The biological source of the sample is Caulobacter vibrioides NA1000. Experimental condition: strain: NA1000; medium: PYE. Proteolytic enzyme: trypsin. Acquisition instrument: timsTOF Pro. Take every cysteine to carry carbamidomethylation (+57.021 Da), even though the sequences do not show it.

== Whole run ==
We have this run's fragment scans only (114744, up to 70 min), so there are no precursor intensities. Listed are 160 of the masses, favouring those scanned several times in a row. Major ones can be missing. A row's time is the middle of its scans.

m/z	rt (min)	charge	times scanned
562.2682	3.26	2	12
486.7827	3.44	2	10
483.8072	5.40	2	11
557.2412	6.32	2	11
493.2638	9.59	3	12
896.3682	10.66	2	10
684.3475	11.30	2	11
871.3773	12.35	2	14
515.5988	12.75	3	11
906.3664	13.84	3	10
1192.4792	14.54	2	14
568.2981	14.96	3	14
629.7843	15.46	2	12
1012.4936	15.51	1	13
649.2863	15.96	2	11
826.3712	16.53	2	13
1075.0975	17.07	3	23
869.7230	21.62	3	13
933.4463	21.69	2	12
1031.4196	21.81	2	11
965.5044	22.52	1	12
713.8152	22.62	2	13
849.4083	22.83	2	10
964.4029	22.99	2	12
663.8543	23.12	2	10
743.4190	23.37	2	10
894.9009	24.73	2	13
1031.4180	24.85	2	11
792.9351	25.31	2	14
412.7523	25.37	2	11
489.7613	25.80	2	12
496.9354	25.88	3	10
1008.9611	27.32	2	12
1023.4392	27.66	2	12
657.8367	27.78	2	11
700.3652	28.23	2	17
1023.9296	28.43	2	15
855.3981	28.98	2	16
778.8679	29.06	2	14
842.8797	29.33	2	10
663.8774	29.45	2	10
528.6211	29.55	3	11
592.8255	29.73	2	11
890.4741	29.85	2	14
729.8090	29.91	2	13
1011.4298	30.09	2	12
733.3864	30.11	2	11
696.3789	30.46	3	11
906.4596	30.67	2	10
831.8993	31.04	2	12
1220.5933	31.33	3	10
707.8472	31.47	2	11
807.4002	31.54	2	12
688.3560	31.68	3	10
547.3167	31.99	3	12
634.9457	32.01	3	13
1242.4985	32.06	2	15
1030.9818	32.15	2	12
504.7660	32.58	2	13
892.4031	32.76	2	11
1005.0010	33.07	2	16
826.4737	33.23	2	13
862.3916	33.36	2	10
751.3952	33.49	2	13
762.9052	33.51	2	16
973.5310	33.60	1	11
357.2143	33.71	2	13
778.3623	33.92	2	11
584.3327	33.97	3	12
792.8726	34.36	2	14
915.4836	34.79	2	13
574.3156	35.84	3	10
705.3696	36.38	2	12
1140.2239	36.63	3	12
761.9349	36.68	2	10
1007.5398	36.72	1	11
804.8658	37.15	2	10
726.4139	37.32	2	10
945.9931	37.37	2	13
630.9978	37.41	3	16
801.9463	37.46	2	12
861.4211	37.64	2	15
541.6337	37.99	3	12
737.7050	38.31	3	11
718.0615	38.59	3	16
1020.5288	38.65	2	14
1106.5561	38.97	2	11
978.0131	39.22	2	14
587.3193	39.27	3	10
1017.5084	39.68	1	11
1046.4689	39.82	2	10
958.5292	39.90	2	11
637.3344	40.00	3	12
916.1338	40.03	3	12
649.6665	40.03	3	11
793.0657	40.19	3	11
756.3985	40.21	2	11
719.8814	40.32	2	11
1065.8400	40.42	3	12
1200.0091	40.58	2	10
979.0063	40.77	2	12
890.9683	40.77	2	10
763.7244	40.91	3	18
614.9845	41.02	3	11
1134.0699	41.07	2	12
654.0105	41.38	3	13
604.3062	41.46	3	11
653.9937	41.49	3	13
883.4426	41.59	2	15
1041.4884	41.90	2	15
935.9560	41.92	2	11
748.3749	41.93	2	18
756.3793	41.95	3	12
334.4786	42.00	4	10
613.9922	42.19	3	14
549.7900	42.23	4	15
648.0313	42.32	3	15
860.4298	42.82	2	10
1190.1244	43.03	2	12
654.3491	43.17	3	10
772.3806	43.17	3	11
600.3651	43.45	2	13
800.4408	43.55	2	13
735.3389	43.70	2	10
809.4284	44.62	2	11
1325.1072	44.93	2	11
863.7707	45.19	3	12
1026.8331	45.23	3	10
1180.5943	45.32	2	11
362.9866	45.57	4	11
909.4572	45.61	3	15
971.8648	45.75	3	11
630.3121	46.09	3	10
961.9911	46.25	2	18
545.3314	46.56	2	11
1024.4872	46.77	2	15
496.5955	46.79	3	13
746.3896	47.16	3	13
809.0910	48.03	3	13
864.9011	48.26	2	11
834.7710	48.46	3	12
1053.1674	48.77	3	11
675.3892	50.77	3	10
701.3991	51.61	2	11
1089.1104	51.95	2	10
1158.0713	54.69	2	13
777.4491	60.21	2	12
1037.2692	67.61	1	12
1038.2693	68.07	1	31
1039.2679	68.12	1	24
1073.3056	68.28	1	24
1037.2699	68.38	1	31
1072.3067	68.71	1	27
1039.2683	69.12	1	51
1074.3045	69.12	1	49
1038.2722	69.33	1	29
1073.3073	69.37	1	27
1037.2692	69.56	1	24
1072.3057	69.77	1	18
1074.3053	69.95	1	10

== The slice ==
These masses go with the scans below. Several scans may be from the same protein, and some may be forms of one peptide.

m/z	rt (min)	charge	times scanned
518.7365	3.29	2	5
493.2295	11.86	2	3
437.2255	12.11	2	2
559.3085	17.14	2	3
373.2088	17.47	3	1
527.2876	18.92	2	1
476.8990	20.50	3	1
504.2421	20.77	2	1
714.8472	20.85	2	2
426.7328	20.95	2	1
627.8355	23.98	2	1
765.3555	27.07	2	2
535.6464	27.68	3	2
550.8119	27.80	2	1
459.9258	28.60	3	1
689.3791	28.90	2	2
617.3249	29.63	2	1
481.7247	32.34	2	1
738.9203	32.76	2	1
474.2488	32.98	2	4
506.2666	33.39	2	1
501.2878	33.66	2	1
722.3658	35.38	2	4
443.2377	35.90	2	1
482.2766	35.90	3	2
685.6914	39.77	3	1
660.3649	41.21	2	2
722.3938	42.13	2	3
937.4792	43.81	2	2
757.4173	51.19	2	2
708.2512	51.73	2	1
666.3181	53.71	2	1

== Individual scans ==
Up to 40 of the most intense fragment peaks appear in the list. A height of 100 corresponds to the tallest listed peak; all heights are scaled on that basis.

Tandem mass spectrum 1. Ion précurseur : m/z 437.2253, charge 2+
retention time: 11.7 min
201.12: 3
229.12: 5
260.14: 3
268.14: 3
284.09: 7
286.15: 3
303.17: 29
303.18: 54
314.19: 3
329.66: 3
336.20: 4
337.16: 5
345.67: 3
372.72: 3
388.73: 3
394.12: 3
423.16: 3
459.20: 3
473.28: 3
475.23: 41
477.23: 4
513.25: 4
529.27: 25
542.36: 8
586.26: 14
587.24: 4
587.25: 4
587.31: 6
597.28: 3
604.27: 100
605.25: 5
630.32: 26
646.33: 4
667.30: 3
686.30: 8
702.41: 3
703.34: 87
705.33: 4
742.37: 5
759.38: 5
Peak identities:
y2 +QR: 303.18
y4 +GD: 475.23
y5 +E: 604.27
y6 +V: 703.34
y2-NH3: 286.15
y5-H2O: 586.26
y5-NH3: 587.24
y6-NH3: 686.30
internal VE-CO: 201.12
internal VE: 229.12
Peptide: GIVEGDQR
Conf.: good, 90%
From: Gluconate 2-dehydrogenase (CCNA_02230, A0A0H3C9W1)

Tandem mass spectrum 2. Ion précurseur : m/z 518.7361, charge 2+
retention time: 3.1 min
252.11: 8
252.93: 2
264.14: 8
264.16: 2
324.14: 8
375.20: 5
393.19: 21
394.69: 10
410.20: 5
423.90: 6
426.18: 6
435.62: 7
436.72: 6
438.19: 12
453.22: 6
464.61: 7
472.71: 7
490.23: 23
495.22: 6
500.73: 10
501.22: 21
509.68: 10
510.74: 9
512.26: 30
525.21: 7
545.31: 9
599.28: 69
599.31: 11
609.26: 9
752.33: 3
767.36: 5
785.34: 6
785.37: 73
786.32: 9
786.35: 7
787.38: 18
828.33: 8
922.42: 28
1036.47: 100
Peak identities:
y3 +AER: 375.20
y4 +H: 512.26
y5 +S: 599.28
y6 +W: 785.37
y6++: 393.19
y7 +H: 922.42
y8++ +G: 490.23
b3 +GGH: 252.11
b4 +W: 438.19
b5 +S: 525.21
y4-NH3: 495.22
y6-H2O: 767.36
prec: 1036.47
internal HW: 324.14
Peptide: GGHWSHAER
Conf.: firm, 99%
From: Gluconate 2-dehydrogenase (CCNA_02230, A0A0H3C9W1)

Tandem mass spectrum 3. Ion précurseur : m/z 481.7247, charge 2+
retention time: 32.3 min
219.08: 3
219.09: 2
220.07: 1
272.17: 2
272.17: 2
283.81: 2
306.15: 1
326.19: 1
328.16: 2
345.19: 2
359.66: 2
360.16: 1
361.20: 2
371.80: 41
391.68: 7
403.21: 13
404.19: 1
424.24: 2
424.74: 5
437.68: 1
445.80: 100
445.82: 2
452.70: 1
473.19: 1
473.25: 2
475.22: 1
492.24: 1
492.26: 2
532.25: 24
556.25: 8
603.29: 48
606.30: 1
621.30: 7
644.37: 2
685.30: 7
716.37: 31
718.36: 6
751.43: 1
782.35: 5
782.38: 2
Peak identities:
y2 +PR: 272.17
y3 +M: 403.21
y4 +E: 532.25
y5 +A: 603.29
y6 +L: 716.37
b3 +DML: 360.16
a2: 219.08
Peptide: DMLAEMPR
Conf.: firm, 99%
From: Gluconate 2-dehydrogenase (CCNA_02230, A0A0H3C9W1)

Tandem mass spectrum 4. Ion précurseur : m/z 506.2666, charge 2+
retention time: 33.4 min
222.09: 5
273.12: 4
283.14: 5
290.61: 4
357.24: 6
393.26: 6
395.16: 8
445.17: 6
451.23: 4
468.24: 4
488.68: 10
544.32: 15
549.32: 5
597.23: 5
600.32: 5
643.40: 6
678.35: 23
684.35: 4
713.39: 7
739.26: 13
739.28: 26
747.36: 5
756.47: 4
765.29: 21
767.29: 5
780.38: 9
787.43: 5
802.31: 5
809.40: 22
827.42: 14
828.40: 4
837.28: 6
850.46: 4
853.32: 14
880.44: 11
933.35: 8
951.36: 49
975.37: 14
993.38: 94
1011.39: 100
Peak identities:
y8: 827.42
b6: 549.32
b7 +E: 678.35
b8 +M: 809.40
b9 +A: 880.44
Peptide: AIVHAGEMAL
Conf.: good, 85%
From: Gluconate 2-dehydrogenase (CCNA_02230, A0A0H3C9W1)

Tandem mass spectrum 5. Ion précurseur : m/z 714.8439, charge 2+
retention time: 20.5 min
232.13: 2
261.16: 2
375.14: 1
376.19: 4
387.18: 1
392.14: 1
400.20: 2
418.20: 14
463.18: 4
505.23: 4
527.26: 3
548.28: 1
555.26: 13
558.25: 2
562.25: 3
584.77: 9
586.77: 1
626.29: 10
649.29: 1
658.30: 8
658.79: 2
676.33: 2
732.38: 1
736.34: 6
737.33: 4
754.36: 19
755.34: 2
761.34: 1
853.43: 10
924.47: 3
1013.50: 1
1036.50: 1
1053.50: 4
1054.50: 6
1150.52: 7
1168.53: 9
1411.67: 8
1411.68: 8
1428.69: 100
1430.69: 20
Peak identities:
y4: 418.20
y5 +H: 555.26
y6 +A: 626.29
y7 +Q: 754.36
y8 +V: 853.43
y9 +A: 924.47
y10 +E: 1053.50
y10++: 527.26
y11 +D: 1168.53
y11++: 584.77
y12++ +F: 658.30
b3 +IFD: 376.19
b4 +E: 505.23
y4-H2O: 400.20
y7-H2O: 736.34
y7-NH3: 737.33
y11-H2O: 1150.52
b5-H2O: 558.25
prec: 1428.69
internal FDEA: 463.18
y10 isotope: 1054.50
Peptide: IFDEAVQAHGEGR
Conf.: firm, 99%
From: SAM-dependent methyltransferase (CCNA_02530, A0A0H3CA07)

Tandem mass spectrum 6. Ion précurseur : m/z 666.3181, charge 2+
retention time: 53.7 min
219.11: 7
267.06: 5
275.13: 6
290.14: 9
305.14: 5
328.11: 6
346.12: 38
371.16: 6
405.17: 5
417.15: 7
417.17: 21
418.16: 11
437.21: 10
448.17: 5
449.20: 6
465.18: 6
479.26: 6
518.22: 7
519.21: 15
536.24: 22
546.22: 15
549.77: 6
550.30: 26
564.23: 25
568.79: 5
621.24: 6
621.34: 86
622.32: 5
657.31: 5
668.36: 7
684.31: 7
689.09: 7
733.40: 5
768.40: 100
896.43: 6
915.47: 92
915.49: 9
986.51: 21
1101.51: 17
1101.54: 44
Peak identities:
y2 +DR: 290.14
y3 +F: 437.21
y4 +L: 550.30
y5 +A: 621.34
y6 +F: 768.40
y7 +F: 915.47
y8 +A: 986.51
y9 +D: 1101.54
b3 +TED: 346.12
b4 +A: 417.17
b5 +F: 564.23
b3-H2O: 328.11
b5-H2O: 546.22
a5: 536.24
prec-H2O++: 657.31
internal FFAL: 479.26
Peptide: TEDAFFALFDR
Conf.: firm, 99%
From: Mg-dependent Dnase TatD (CCNA_01898, A0A0H3C8G2)

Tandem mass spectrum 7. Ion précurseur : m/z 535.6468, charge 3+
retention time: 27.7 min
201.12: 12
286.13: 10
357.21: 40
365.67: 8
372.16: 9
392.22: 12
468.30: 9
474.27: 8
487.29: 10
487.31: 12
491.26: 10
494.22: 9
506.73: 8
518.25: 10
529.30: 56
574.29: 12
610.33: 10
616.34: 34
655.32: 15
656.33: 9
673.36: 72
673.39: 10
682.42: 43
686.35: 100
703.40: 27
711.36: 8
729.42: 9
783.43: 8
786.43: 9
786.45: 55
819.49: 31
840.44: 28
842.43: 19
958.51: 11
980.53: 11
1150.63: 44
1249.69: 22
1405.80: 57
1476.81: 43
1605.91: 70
Peak identities:
y5: 487.29
y6 +E: 616.34
y7 +G: 673.36
y8 +I: 786.45
y10 +GH: 980.53
y12 +GL: 1150.63
y13 +V: 1249.69
y15 +GV: 1405.80
y15++: 703.40
y16 +A: 1476.81
b8: 682.42
b9 +H: 819.49
y7-NH3: 656.33
Peptide: KAGVVGLGHIGEAVAAR
Conf.: firm, 99%
From: Gluconate 2-dehydrogenase (CCNA_02230, A0A0H3C9W1)

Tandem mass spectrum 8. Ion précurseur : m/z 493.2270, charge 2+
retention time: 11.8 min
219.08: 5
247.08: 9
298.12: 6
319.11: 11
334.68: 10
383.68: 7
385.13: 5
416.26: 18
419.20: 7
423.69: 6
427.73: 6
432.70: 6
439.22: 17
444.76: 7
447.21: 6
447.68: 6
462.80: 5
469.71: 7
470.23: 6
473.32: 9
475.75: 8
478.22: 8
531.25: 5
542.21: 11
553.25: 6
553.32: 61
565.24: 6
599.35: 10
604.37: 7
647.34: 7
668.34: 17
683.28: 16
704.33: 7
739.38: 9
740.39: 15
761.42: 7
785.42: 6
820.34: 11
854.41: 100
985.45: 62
Peak identities:
y3 +LQR: 416.26
y4 +H: 553.32
y5 +D: 668.34
y5++: 334.68
y6 +A: 739.38
y7 +D: 854.41
b2 +MD: 247.08
b6: 683.28
y7-NH3++: 419.20
a2: 219.08
prec: 985.45
Peptide: MDADHLQR
Conf.: firm, 99%
From: SAM-dependent methyltransferase (CCNA_02530, A0A0H3CA07)

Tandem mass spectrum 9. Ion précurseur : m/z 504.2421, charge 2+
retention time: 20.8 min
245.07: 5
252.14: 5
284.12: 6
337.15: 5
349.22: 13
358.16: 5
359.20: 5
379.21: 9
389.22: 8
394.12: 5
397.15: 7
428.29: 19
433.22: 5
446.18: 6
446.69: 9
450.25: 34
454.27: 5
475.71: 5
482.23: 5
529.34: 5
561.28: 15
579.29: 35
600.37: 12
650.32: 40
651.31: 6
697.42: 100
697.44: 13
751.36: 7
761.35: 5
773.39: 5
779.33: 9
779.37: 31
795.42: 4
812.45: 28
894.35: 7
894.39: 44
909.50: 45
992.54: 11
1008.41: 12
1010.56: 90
Peak identities:
y3 +GFR: 379.21
y4 +A: 450.25
y5 +E: 579.29
y6 +A: 650.32
y7 +E: 779.37
y8 +D: 894.39
b3 +LDE: 358.16
y4-NH3: 433.22
y5-H2O: 561.28
y7-H2O: 761.35
Peptide: LDEAEAGFR
Conf.: firm, 99%
From: SAM-dependent methyltransferase (CCNA_02530, A0A0H3CA07)

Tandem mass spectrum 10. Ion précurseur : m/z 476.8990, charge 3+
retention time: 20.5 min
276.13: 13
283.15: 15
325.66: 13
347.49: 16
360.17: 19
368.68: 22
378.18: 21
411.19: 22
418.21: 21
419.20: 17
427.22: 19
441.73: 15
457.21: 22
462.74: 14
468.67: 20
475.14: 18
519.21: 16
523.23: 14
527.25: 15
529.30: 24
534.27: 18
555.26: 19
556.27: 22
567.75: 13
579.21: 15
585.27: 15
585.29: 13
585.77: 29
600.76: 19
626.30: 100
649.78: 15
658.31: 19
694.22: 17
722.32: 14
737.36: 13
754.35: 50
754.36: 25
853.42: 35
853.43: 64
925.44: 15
The same neutral mass as scan 5, in a different charge state and at about the same time. Recurring here: scan 5's y4, y5, y6, y7, y8, y10++ and y12++.
Peak identities:
y4: 418.21
y5 +H: 555.26
y6 +A: 626.30
y7 +Q: 754.36
y8 +V: 853.43
y8++: 427.22
y9++ +A: 462.74
y10++ +E: 527.25
y12++ +FD: 658.31
y7-H2O++: 368.68
y12-NH3++: 649.78
Peptide: IFDEAVQAHGEGR
Conf.: firm, 99%
From: SAM-dependent methyltransferase (CCNA_02530, A0A0H3CA07)

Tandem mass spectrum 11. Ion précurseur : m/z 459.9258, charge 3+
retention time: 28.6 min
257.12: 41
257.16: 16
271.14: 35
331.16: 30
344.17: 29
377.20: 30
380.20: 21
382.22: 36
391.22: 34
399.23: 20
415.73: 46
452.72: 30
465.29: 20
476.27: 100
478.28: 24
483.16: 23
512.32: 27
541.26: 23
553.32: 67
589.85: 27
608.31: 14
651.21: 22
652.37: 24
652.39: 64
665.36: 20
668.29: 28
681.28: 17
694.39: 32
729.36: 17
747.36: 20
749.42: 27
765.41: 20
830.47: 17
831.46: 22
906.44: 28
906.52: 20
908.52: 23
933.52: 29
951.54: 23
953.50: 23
Peak identities:
y4: 553.32
y5 +V: 652.39
y6++ +E: 391.22
y8 +GL: 951.54
y8++: 476.27
y11++ +AGV: 589.85
b4: 271.14
y6-H2O++: 382.22
y8-H2O: 933.52
internal VGLE: 399.23
internal VIQH: 478.28
Peptide: AAGAGVGLEVIQHR
Conf.: good, 90%
From: SAM-dependent methyltransferase (CCNA_02530, A0A0H3CA07)

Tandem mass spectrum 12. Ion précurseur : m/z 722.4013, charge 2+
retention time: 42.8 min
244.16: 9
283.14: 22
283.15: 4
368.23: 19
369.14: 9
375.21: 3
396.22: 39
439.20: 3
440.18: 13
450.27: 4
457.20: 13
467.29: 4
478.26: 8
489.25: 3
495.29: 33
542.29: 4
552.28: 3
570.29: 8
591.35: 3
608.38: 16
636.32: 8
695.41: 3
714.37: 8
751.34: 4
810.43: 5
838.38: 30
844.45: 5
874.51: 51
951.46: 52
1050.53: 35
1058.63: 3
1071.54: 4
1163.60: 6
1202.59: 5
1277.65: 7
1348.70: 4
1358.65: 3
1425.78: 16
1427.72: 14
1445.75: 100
Peak identities:
y8: 874.51
y10 +AI: 1058.63
b5: 457.20
b6 +I: 570.29
b4-NH3: 369.14
b5-H2O: 439.20
b5-NH3: 440.18
b6-H2O: 552.28
a6: 542.29
Peptide: QADAAIPGGLYVLR
Conf.: tentative, 60%
From: SAM-dependent methyltransferase (CCNA_02530, A0A0H3CA07), if the peptide is right

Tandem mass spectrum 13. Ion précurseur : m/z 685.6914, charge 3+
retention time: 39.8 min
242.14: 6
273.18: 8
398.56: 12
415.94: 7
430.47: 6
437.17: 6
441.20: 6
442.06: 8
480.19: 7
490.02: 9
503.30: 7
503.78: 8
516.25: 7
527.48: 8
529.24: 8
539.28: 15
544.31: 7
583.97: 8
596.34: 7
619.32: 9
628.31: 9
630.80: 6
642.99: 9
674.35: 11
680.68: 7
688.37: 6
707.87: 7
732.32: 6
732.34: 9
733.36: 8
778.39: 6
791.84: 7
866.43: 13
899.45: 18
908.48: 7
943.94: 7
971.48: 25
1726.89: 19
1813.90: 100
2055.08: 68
Peak identities:
y5: 503.30
y16: 1726.89
y17 +S: 1813.90
y18++ +Q: 971.48
b9++: 503.78
b10++ +A: 539.28
b4-NH3: 441.20
Peptide: IQSEIANHLAFVNDSLAGR
Conf.: good, 90%
From: glutathione transferase (CCNA_03185, A0A0H3CBN5)

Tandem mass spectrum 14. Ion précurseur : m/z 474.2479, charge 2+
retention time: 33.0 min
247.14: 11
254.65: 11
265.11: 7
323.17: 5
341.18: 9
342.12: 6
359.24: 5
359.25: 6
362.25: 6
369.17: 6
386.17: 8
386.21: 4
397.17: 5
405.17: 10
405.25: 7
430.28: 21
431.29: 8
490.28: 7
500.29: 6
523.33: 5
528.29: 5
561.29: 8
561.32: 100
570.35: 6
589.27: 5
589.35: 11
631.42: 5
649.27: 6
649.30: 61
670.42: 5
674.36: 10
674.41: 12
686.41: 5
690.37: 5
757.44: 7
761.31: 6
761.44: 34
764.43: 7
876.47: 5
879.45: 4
Peak identities:
y3 +LAR: 359.24
y4 +A: 430.28
y5 +M: 561.32
y6 +L: 674.41
y7 +S: 761.44
y8 +D: 876.47
b6: 589.27
b4-H2O: 369.17
Peptide: ADSLMALAR
Conf.: good, 90%
From: Gluconate 2-dehydrogenase (CCNA_02230, A0A0H3C9W1)

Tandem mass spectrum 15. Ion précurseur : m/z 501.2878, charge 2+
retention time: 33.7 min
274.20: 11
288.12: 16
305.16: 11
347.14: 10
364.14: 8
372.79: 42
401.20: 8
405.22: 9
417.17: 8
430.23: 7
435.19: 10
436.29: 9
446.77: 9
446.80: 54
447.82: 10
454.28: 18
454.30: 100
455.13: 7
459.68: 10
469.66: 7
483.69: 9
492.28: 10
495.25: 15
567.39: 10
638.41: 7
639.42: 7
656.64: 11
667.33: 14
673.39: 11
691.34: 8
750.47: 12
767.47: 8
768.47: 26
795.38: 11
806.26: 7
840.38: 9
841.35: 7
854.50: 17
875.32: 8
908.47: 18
Peak identities:
y4: 454.30
y5 +I: 567.39
y7 +EA: 767.47
y8 +S: 854.50
b3 +FSE: 364.14
b4 +A: 435.19
y4-H2O: 436.29
b4-H2O: 417.17
prec-H2O++: 492.28
internal SEA: 288.12
internal SEAI: 401.20
Peptide: FSEAIPPLK
Conf.: firm, 99%
From: SAM-dependent methyltransferase (CCNA_02530, A0A0H3CA07)

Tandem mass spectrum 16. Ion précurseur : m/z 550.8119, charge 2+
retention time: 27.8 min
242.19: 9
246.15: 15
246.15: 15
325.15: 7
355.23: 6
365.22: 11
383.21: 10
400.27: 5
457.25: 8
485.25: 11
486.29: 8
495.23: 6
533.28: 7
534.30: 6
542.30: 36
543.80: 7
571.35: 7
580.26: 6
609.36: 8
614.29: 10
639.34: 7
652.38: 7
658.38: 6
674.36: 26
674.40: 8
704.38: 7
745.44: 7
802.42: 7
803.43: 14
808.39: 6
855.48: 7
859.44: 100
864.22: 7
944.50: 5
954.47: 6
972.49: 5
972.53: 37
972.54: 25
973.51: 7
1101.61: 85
Peak identities:
y2 +AR: 246.15
y5 +WLE: 674.36
y6 +Q: 802.42
y7 +G: 859.44
y8 +L: 972.53
b2 +KL: 242.19
b7: 855.48
prec-NH3++: 542.30
internal LGQW: 485.25
Peptide: KLGQWLEAR
Conf.: firm, 99%
From: SAM-dependent methyltransferase (CCNA_02530, A0A0H3CA07)

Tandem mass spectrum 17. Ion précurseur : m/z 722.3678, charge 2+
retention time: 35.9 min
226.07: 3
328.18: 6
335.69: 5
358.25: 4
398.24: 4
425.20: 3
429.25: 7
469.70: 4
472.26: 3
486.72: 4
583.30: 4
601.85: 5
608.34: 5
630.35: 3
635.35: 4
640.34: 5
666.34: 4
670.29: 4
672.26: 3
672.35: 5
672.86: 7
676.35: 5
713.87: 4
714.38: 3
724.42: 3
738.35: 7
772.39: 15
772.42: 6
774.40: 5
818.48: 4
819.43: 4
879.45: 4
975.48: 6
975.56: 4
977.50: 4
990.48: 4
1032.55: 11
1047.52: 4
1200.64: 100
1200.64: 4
Peak identities:
y3 +YDK: 425.20
y6 +PHI: 772.39
y8 +FL: 1032.55
y10 +PA: 1200.64
b6: 672.35
Peptide: NEPAFLPHIYDK
Conf.: good, 90%
From: Mg-dependent Dnase TatD (CCNA_01898, A0A0H3C8G2)

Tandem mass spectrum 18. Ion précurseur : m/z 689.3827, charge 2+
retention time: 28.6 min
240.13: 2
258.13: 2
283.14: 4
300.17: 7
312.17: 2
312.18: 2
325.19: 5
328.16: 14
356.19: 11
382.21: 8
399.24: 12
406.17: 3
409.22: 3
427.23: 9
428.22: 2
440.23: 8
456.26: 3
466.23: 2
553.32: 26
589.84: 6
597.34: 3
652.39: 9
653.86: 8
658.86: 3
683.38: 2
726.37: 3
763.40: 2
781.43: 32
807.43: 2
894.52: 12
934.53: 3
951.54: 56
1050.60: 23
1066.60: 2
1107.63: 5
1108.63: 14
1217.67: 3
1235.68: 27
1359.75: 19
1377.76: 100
The same neutral mass as scan 11, at another charge and at about the same time. Shared peaks include scan 11's y4, y5, y8 and y11++.
Peak identities:
y2 +HR: 312.17
y3 +Q: 440.23
y4 +I: 553.32
y5 +V: 652.39
y6 +E: 781.43
y7 +L: 894.52
y8 +G: 951.54
y9 +V: 1050.60
y10 +G: 1107.63
y11++ +A: 589.84
y12 +G: 1235.68
y13++ +A: 653.86
b5: 328.16
b6 +V: 427.23
b8 +GL: 597.34
b9 +E: 726.37
b12 +VIQ: 1066.60
y12-H2O: 1217.67
b6-H2O: 409.22
b7-H2O: 466.23
b10-H2O: 807.43
a6: 399.24
prec: 1377.76
Peptide: AAGAGVGLEVIQHR
Conf.: firm, 99%
From: SAM-dependent methyltransferase (CCNA_02530, A0A0H3CA07)

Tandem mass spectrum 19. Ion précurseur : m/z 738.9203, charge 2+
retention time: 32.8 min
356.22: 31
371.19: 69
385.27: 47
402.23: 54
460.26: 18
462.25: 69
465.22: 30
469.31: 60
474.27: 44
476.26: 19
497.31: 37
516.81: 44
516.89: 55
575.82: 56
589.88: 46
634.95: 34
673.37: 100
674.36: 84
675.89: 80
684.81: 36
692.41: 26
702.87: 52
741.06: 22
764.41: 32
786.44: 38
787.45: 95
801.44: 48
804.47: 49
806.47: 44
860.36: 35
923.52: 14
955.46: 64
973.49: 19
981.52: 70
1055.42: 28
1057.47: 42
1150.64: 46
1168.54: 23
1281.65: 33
Relative to scan 7, this peptide measures about 128.09 Da lighter. Shared peaks include that scan's y7, y8 and y12.
Peak identities:
y7: 673.37
y8 +I: 786.44
y9++ +H: 462.25
y12 +GLG: 1150.64
y12++: 575.82
b6: 497.31
b9 +GHI: 804.47
a6: 469.31
internal IGEA: 371.19
Peptide: AGVVGLGHIGEAVAAR
Conf.: good, 90%
From: Gluconate 2-dehydrogenase (CCNA_02230, A0A0H3C9W1)

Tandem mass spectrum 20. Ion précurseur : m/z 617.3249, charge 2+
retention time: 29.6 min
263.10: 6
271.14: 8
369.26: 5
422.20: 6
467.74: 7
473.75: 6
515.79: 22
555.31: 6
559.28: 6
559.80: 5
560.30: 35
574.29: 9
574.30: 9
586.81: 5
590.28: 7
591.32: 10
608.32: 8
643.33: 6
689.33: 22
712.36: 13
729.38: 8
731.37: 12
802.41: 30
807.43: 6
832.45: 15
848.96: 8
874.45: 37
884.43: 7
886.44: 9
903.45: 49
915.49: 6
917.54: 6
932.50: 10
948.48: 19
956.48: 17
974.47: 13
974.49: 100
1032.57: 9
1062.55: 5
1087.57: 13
Peak identities:
y6: 591.32
y10: 948.48
b7: 643.33
b9 +PY: 903.45
b10 +A: 974.49
b11 +L: 1087.57
b9-NH3: 886.44
b10-H2O: 956.48
prec-H2O++: 608.32
Peptide: TALDKGGPYALGA
Conf.: good, 90%
From: glutathione transferase (CCNA_03185, A0A0H3CBN5)

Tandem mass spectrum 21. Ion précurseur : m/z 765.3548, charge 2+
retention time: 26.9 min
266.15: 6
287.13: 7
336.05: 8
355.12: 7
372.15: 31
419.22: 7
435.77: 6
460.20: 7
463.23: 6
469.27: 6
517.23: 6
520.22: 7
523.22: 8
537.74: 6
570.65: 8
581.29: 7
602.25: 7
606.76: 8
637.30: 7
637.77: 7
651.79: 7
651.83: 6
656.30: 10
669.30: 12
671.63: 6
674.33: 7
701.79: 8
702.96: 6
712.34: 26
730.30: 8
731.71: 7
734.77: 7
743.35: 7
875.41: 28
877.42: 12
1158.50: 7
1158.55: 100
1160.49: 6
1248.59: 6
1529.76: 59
Peak identities:
y5: 712.34
y6 +Y: 875.41
y9 +PSV: 1158.55
y10++ +D: 637.30
b4: 372.15
b4-NH3: 355.12
Peptide: NAADPSVYPNYYR
Conf.: good, 90%
From: Methyltransferase (CCNA_01388, A0A0H3C786)

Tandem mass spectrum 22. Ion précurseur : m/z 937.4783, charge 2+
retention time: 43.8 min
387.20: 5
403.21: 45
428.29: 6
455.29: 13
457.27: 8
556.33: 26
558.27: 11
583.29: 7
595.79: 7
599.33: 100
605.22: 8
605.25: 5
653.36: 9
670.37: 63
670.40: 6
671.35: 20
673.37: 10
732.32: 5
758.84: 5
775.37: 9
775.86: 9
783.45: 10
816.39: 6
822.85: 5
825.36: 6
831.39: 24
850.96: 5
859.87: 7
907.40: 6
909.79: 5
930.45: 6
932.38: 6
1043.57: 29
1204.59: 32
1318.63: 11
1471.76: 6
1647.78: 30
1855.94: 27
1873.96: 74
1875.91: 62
Peak identities:
y3 +PMR: 403.21
y5 +PV: 599.33
y6 +A: 670.37
y7 +L: 783.45
y9 +PY: 1043.57
y11 +DC: 1318.63
y14 +VET: 1647.78
b4: 455.29
b5 +T: 556.33
b6 +D: 671.35
b7 +C: 831.39
b10 +PYL: 1204.59
b13 +APV: 1471.76
b6-H2O: 653.36
prec: 1873.96
Peptide: IIVETDCPYLAPVPMR
Conf.: firm, 99%
From: Mg-dependent Dnase TatD (CCNA_01898, A0A0H3C8G2)

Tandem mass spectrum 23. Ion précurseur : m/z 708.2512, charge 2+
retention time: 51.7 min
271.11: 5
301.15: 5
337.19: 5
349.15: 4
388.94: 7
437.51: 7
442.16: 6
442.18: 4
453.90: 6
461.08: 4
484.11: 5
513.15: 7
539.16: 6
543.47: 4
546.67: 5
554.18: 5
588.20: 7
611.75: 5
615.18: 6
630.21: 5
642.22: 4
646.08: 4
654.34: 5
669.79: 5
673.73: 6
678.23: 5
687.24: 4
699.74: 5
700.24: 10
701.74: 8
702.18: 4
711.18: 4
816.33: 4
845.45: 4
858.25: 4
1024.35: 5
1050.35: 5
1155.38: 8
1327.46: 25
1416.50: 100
Peak identities: no ion series assigned
Peptide: unknown

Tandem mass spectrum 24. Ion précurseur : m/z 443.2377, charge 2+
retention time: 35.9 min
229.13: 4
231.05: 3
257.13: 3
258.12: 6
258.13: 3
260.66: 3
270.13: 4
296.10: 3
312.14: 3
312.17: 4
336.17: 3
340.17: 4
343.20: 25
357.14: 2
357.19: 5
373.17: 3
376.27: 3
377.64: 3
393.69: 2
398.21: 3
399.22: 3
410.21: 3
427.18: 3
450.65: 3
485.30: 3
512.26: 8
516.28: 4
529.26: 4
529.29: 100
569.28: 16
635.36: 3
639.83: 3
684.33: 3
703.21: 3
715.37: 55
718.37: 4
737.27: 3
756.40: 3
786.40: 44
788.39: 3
Peak identities:
y4: 529.29
y5 +W: 715.37
y6 +A: 786.40
b3 +VAW: 357.19
y4-NH3: 512.26
internal WW: 373.17
Peptide: VAWWAPR
Conf.: fair, 80%
From: Gluconate 2-dehydrogenase (CCNA_02230, A0A0H3C9W1), if the peptide is right

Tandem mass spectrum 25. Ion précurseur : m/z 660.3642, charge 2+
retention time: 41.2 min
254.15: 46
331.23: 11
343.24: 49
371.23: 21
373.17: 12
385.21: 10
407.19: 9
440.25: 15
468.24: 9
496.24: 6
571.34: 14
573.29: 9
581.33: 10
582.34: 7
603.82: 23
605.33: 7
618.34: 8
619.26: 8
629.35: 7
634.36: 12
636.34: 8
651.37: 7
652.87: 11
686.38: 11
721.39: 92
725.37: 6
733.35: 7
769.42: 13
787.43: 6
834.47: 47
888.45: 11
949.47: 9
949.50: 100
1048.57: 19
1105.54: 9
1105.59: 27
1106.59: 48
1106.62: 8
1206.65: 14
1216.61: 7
Peak identities:
y3 +LAK: 331.23
y6 +TAM: 634.36
y7 +S: 721.39
y8 +L: 834.47
y9 +D: 949.50
y10 +V: 1048.57
y11 +G: 1105.59
y12 +T: 1206.65
y12++: 603.82
b4: 371.23
b8: 787.43
b3-H2O: 254.15
b5-H2O: 468.24
b6-H2O: 581.33
b8-H2O: 769.42
prec-H2O++: 651.37
internal TGVD: 373.17
Peptide: LTGVDLSTAMLAK
Conf.: firm, 99%
From: SAM-dependent methyltransferase (CCNA_02530, A0A0H3CA07)

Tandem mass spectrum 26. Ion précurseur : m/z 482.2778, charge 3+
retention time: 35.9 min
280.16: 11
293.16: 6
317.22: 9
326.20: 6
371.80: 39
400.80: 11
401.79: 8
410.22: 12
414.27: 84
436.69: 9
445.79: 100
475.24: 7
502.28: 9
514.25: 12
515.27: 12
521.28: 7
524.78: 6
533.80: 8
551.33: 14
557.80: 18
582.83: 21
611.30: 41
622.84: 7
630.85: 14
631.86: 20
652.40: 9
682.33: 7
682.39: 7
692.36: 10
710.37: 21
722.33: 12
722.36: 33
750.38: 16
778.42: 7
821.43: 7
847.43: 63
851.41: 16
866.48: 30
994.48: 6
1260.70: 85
Peak identities:
y3 +LGK: 317.22
y4 +P: 414.27
y5 +H: 551.33
y8 +TDV: 866.48
y10++ +SL: 533.80
y12 +PP: 1260.70
y12++: 630.85
y10-H2O++: 524.78
internal PSLTD: 514.25
internal PPSLTD: 611.30
Peptide: LAPPSLTDVHPLGK
Conf.: good, 90%
From: glutathione transferase (CCNA_03185, A0A0H3CBN5)

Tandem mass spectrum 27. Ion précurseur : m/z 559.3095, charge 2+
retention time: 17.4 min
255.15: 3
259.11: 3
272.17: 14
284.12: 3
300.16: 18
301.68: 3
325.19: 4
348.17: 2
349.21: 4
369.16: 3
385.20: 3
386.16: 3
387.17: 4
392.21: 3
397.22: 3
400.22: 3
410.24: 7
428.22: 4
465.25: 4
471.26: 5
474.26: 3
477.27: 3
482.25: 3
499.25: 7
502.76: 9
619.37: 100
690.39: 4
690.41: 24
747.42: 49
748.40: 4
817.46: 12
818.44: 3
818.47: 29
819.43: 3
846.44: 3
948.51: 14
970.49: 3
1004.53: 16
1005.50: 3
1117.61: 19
Peak identities:
y2 +PR: 272.17
y5 +PLH: 619.37
y6 +A: 690.41
y7 +G: 747.42
y8 +A: 818.47
y9++ +E: 474.26
y10 +G: 1004.53
y10++: 502.76
b3 +LGE: 300.16
b5 +AG: 428.22
b6 +A: 499.25
b9 +PLH: 846.44
y2-NH3: 255.15
y5-NH3++: 301.68
y9-H2O++: 465.25
a5: 400.22
a6: 471.26
prec: 1117.61
Peptide: LGEAGAPLHPR
Conf.: firm, 99%
From: glutathione transferase (CCNA_03185, A0A0H3CBN5)

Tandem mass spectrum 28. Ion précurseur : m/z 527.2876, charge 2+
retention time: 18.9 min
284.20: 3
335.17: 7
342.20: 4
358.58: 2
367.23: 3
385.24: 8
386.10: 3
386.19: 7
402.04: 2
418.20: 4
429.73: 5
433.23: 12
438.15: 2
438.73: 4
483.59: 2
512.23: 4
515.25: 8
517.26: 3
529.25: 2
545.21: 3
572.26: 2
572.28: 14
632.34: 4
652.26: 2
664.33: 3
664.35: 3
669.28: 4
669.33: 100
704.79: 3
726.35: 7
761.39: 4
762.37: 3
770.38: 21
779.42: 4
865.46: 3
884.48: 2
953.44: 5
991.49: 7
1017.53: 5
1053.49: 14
Peak identities:
y4: 418.20
y5 +P: 515.25
y6 +G: 572.28
y7 +P: 669.33
y7++: 335.17
y8 +T: 770.38
b3 +AVL: 284.20
b4 +T: 385.24
y9-H2O: 865.46
y9-H2O++: 433.23
b4-H2O: 367.23
Peptide: AVLTPGPGEGR
Conf.: firm, 99%
From: CAAX prenyl protease 2/Lysostaphin resistance protein A-like domain-containing protein (CCNA_03170, A0A0H3CBL6)

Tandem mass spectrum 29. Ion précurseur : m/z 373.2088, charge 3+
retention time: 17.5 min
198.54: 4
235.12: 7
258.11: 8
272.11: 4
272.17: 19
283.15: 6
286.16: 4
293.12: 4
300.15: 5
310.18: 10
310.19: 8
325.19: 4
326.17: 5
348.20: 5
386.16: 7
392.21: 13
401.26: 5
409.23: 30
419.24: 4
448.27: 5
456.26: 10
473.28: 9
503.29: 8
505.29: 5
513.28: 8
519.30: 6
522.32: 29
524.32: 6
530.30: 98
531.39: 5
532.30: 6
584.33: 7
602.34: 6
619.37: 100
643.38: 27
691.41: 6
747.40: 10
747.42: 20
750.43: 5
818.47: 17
The same neutral mass as scan 27, at another charge and at about the same time. The peaks in common include scan 27's b3, y2, y5, y7 and y8.
Peak identities:
y2 +PR: 272.17
y3 +H: 409.23
y4 +L: 522.32
y5 +P: 619.37
y5++: 310.19
y7 +GA: 747.42
y8 +A: 818.47
b3 +LGE: 300.15
y4-NH3: 505.29
y5-NH3: 602.34
internal HP: 235.12
internal GEA: 258.11
internal PLH: 348.20
internal APLH: 419.24
Peptide: LGEAGAPLHPR
Conf.: firm, 99%
From: glutathione transferase (CCNA_03185, A0A0H3CBN5)

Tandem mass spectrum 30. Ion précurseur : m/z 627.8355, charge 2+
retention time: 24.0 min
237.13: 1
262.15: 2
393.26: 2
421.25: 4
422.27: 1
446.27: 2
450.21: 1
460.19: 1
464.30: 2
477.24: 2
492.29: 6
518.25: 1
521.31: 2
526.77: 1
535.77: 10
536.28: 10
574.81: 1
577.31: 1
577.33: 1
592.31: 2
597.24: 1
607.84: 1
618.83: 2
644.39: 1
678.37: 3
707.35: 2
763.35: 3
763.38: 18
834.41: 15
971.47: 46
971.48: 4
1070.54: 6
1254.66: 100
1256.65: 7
Peak identities:
y2 +SR: 262.15
y4 +AL: 446.27
y5 +M: 577.31
y7 +GE: 763.38
y8 +A: 834.41
y9 +H: 971.47
y10 +V: 1070.54
y10++: 535.77
y11++ +I: 592.31
b4: 421.25
b5 +A: 492.29
y9-H2O++: 477.24
y10-H2O++: 526.77
a4: 393.26
a5: 464.30
prec-H2O++: 618.83
prec: 1254.66
internal VH: 237.13
y10++ isotope: 536.28
Peptide: AIVHAGEMALSR
Conf.: firm, 99%
From: Gluconate 2-dehydrogenase (CCNA_02230, A0A0H3C9W1)

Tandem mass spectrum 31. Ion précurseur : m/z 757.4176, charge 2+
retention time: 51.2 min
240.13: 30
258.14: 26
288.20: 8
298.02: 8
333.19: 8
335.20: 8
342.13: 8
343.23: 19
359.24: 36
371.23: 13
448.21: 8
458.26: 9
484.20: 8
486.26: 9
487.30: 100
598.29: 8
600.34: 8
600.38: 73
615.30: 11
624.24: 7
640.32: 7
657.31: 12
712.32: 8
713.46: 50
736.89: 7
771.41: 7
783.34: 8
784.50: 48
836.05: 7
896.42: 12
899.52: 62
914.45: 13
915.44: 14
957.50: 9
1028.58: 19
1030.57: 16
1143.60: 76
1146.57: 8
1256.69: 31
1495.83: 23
Peak identities:
y2 +LR: 288.20
y3 +A: 359.24
y4 +Q: 487.30
y5 +I: 600.38
y6 +L: 713.46
y7 +A: 784.50
y8 +D: 899.52
y9 +E: 1028.58
y10 +D: 1143.60
y11 +I: 1256.69
b3 +GSL: 258.14
b4 +I: 371.23
b5 +D: 486.26
b6 +E: 615.30
b9 +DAL: 914.45
b3-H2O: 240.13
b7-H2O: 712.32
b8-H2O: 783.34
b9-H2O: 896.42
a4: 343.23
a5: 458.26
b9 isotope: 915.44
Peptide: GSLIDEDALIQALR
Conf.: firm, 99%
From: Gluconate 2-dehydrogenase (CCNA_02230, A0A0H3C9W1)

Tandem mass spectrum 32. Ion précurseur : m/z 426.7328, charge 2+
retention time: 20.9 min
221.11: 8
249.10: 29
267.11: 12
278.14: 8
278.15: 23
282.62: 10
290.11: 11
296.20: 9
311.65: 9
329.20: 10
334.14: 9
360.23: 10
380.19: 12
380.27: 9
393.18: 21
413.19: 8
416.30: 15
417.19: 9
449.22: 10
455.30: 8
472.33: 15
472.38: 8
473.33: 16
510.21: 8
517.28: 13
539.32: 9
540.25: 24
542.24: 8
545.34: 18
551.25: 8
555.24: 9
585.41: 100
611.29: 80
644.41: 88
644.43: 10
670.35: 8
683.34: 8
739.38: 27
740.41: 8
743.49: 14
Peak identities:
y2 +MK: 278.15
y3 +D: 393.18
y4 +F: 540.25
y5 +A: 611.29
y6 +K: 739.38
b3-NH3: 296.20
internal AFD: 334.14
Peptide: LKAFDMK
Conf.: good, 90%
From: Gluconate 2-dehydrogenase (CCNA_02230, A0A0H3C9W1)

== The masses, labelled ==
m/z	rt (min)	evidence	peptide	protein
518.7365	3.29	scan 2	GGHWSHAER	Gluconate 2-dehydrogenase (A0A0H3C9W1)
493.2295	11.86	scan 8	MDADHLQR	SAM-dependent methyltransferase (A0A0H3CA07)
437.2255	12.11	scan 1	GIVEGDQR	Gluconate 2-dehydrogenase (A0A0H3C9W1)
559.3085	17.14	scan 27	LGEAGAPLHPR	glutathione transferase (A0A0H3CBN5)
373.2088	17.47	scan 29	LGEAGAPLHPR	glutathione transferase (A0A0H3CBN5)
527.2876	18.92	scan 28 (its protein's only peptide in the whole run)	AVLTPGPGEGR	CAAX prenyl protease 2/Lysostaphin resistance protein A-like domain-containing protein (A0A0H3CBL6) (rests on one peptide)
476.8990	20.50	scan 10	IFDEAVQAHGEGR	SAM-dependent methyltransferase (A0A0H3CA07)
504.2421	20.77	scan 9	LDEAEAGFR	SAM-dependent methyltransferase (A0A0H3CA07)
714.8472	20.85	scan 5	IFDEAVQAHGEGR	SAM-dependent methyltransferase (A0A0H3CA07)
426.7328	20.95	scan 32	LKAFDMK	Gluconate 2-dehydrogenase (A0A0H3C9W1)
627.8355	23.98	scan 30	AIVHAGEMALSR	Gluconate 2-dehydrogenase (A0A0H3C9W1)
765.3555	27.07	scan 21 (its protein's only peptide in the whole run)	NAADPSVYPNYYR	Methyltransferase (A0A0H3C786) (rests on one peptide)
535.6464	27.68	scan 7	KAGVVGLGHIGEAVAAR	Gluconate 2-dehydrogenase (A0A0H3C9W1)
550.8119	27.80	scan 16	KLGQWLEAR	SAM-dependent methyltransferase (A0A0H3CA07)
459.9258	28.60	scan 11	AAGAGVGLEVIQHR	SAM-dependent methyltransferase (A0A0H3CA07)
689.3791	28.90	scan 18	AAGAGVGLEVIQHR	SAM-dependent methyltransferase (A0A0H3CA07)
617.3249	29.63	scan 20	TALDKGGPYALGA	glutathione transferase (A0A0H3CBN5)
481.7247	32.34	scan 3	DMLAEMPR	Gluconate 2-dehydrogenase (A0A0H3C9W1)
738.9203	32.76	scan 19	AGVVGLGHIGEAVAAR	Gluconate 2-dehydrogenase (A0A0H3C9W1)
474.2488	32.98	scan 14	ADSLMALAR	Gluconate 2-dehydrogenase (A0A0H3C9W1)
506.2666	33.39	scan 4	AIVHAGEMAL	Gluconate 2-dehydrogenase (A0A0H3C9W1)
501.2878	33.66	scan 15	FSEAIPPLK	SAM-dependent methyltransferase (A0A0H3CA07)
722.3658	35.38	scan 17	NEPAFLPHIYDK	Mg-dependent Dnase TatD (A0A0H3C8G2)
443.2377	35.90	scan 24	VAWWAPR (uncertain)	Gluconate 2-dehydrogenase (A0A0H3C9W1), if the peptide is right
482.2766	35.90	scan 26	LAPPSLTDVHPLGK	glutathione transferase (A0A0H3CBN5)
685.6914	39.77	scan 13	IQSEIANHLAFVNDSLAGR	glutathione transferase (A0A0H3CBN5)
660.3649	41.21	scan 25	LTGVDLSTAMLAK	SAM-dependent methyltransferase (A0A0H3CA07)
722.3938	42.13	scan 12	QADAAIPGGLYVLR (uncertain)	SAM-dependent methyltransferase (A0A0H3CA07), if the peptide is right
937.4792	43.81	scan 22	IIVETDCPYLAPVPMR	Mg-dependent Dnase TatD (A0A0H3C8G2)
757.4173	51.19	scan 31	GSLIDEDALIQALR	Gluconate 2-dehydrogenase (A0A0H3C9W1)
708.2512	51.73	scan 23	unknown	-
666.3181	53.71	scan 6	TEDAFFALFDR	Mg-dependent Dnase TatD (A0A0H3C8G2)

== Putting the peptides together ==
- Scans 1, 2, 3, 4, 7, 14, 19, 30, 31 and 32: 10 peptides of Gluconate 2-dehydrogenase (CCNA_02230, A0A0H3C9W1). These scans cover residues 53-72, 123-130, 133-141, 152-175, 191-199 and 238-251 of its 319 residues. Scan 24 may belong here too.
- Scans 5, 8, 9, 10, 11, 15, 16, 18 and 25: 7 peptides of SAM-dependent methyltransferase (CCNA_02530, A0A0H3CA07). These scans cover residues 1-30, 56-64, 168-176, 265-277 and 363-376 of its 401 residues. Scan 12 may belong here too.
- Scans 6, 17 and 22: 3 peptides of Mg-dependent Dnase TatD (CCNA_01898, A0A0H3C8G2). These scans cover residues 202-217, 221-232 and 248-258 of its 262 residues.
- Scans 13, 20, 26, 27 and 29: 4 peptides of glutathione transferase (CCNA_03185, A0A0H3CBN5). These scans cover residues 39-52, 118-147 and 196-208 of its 208 residues.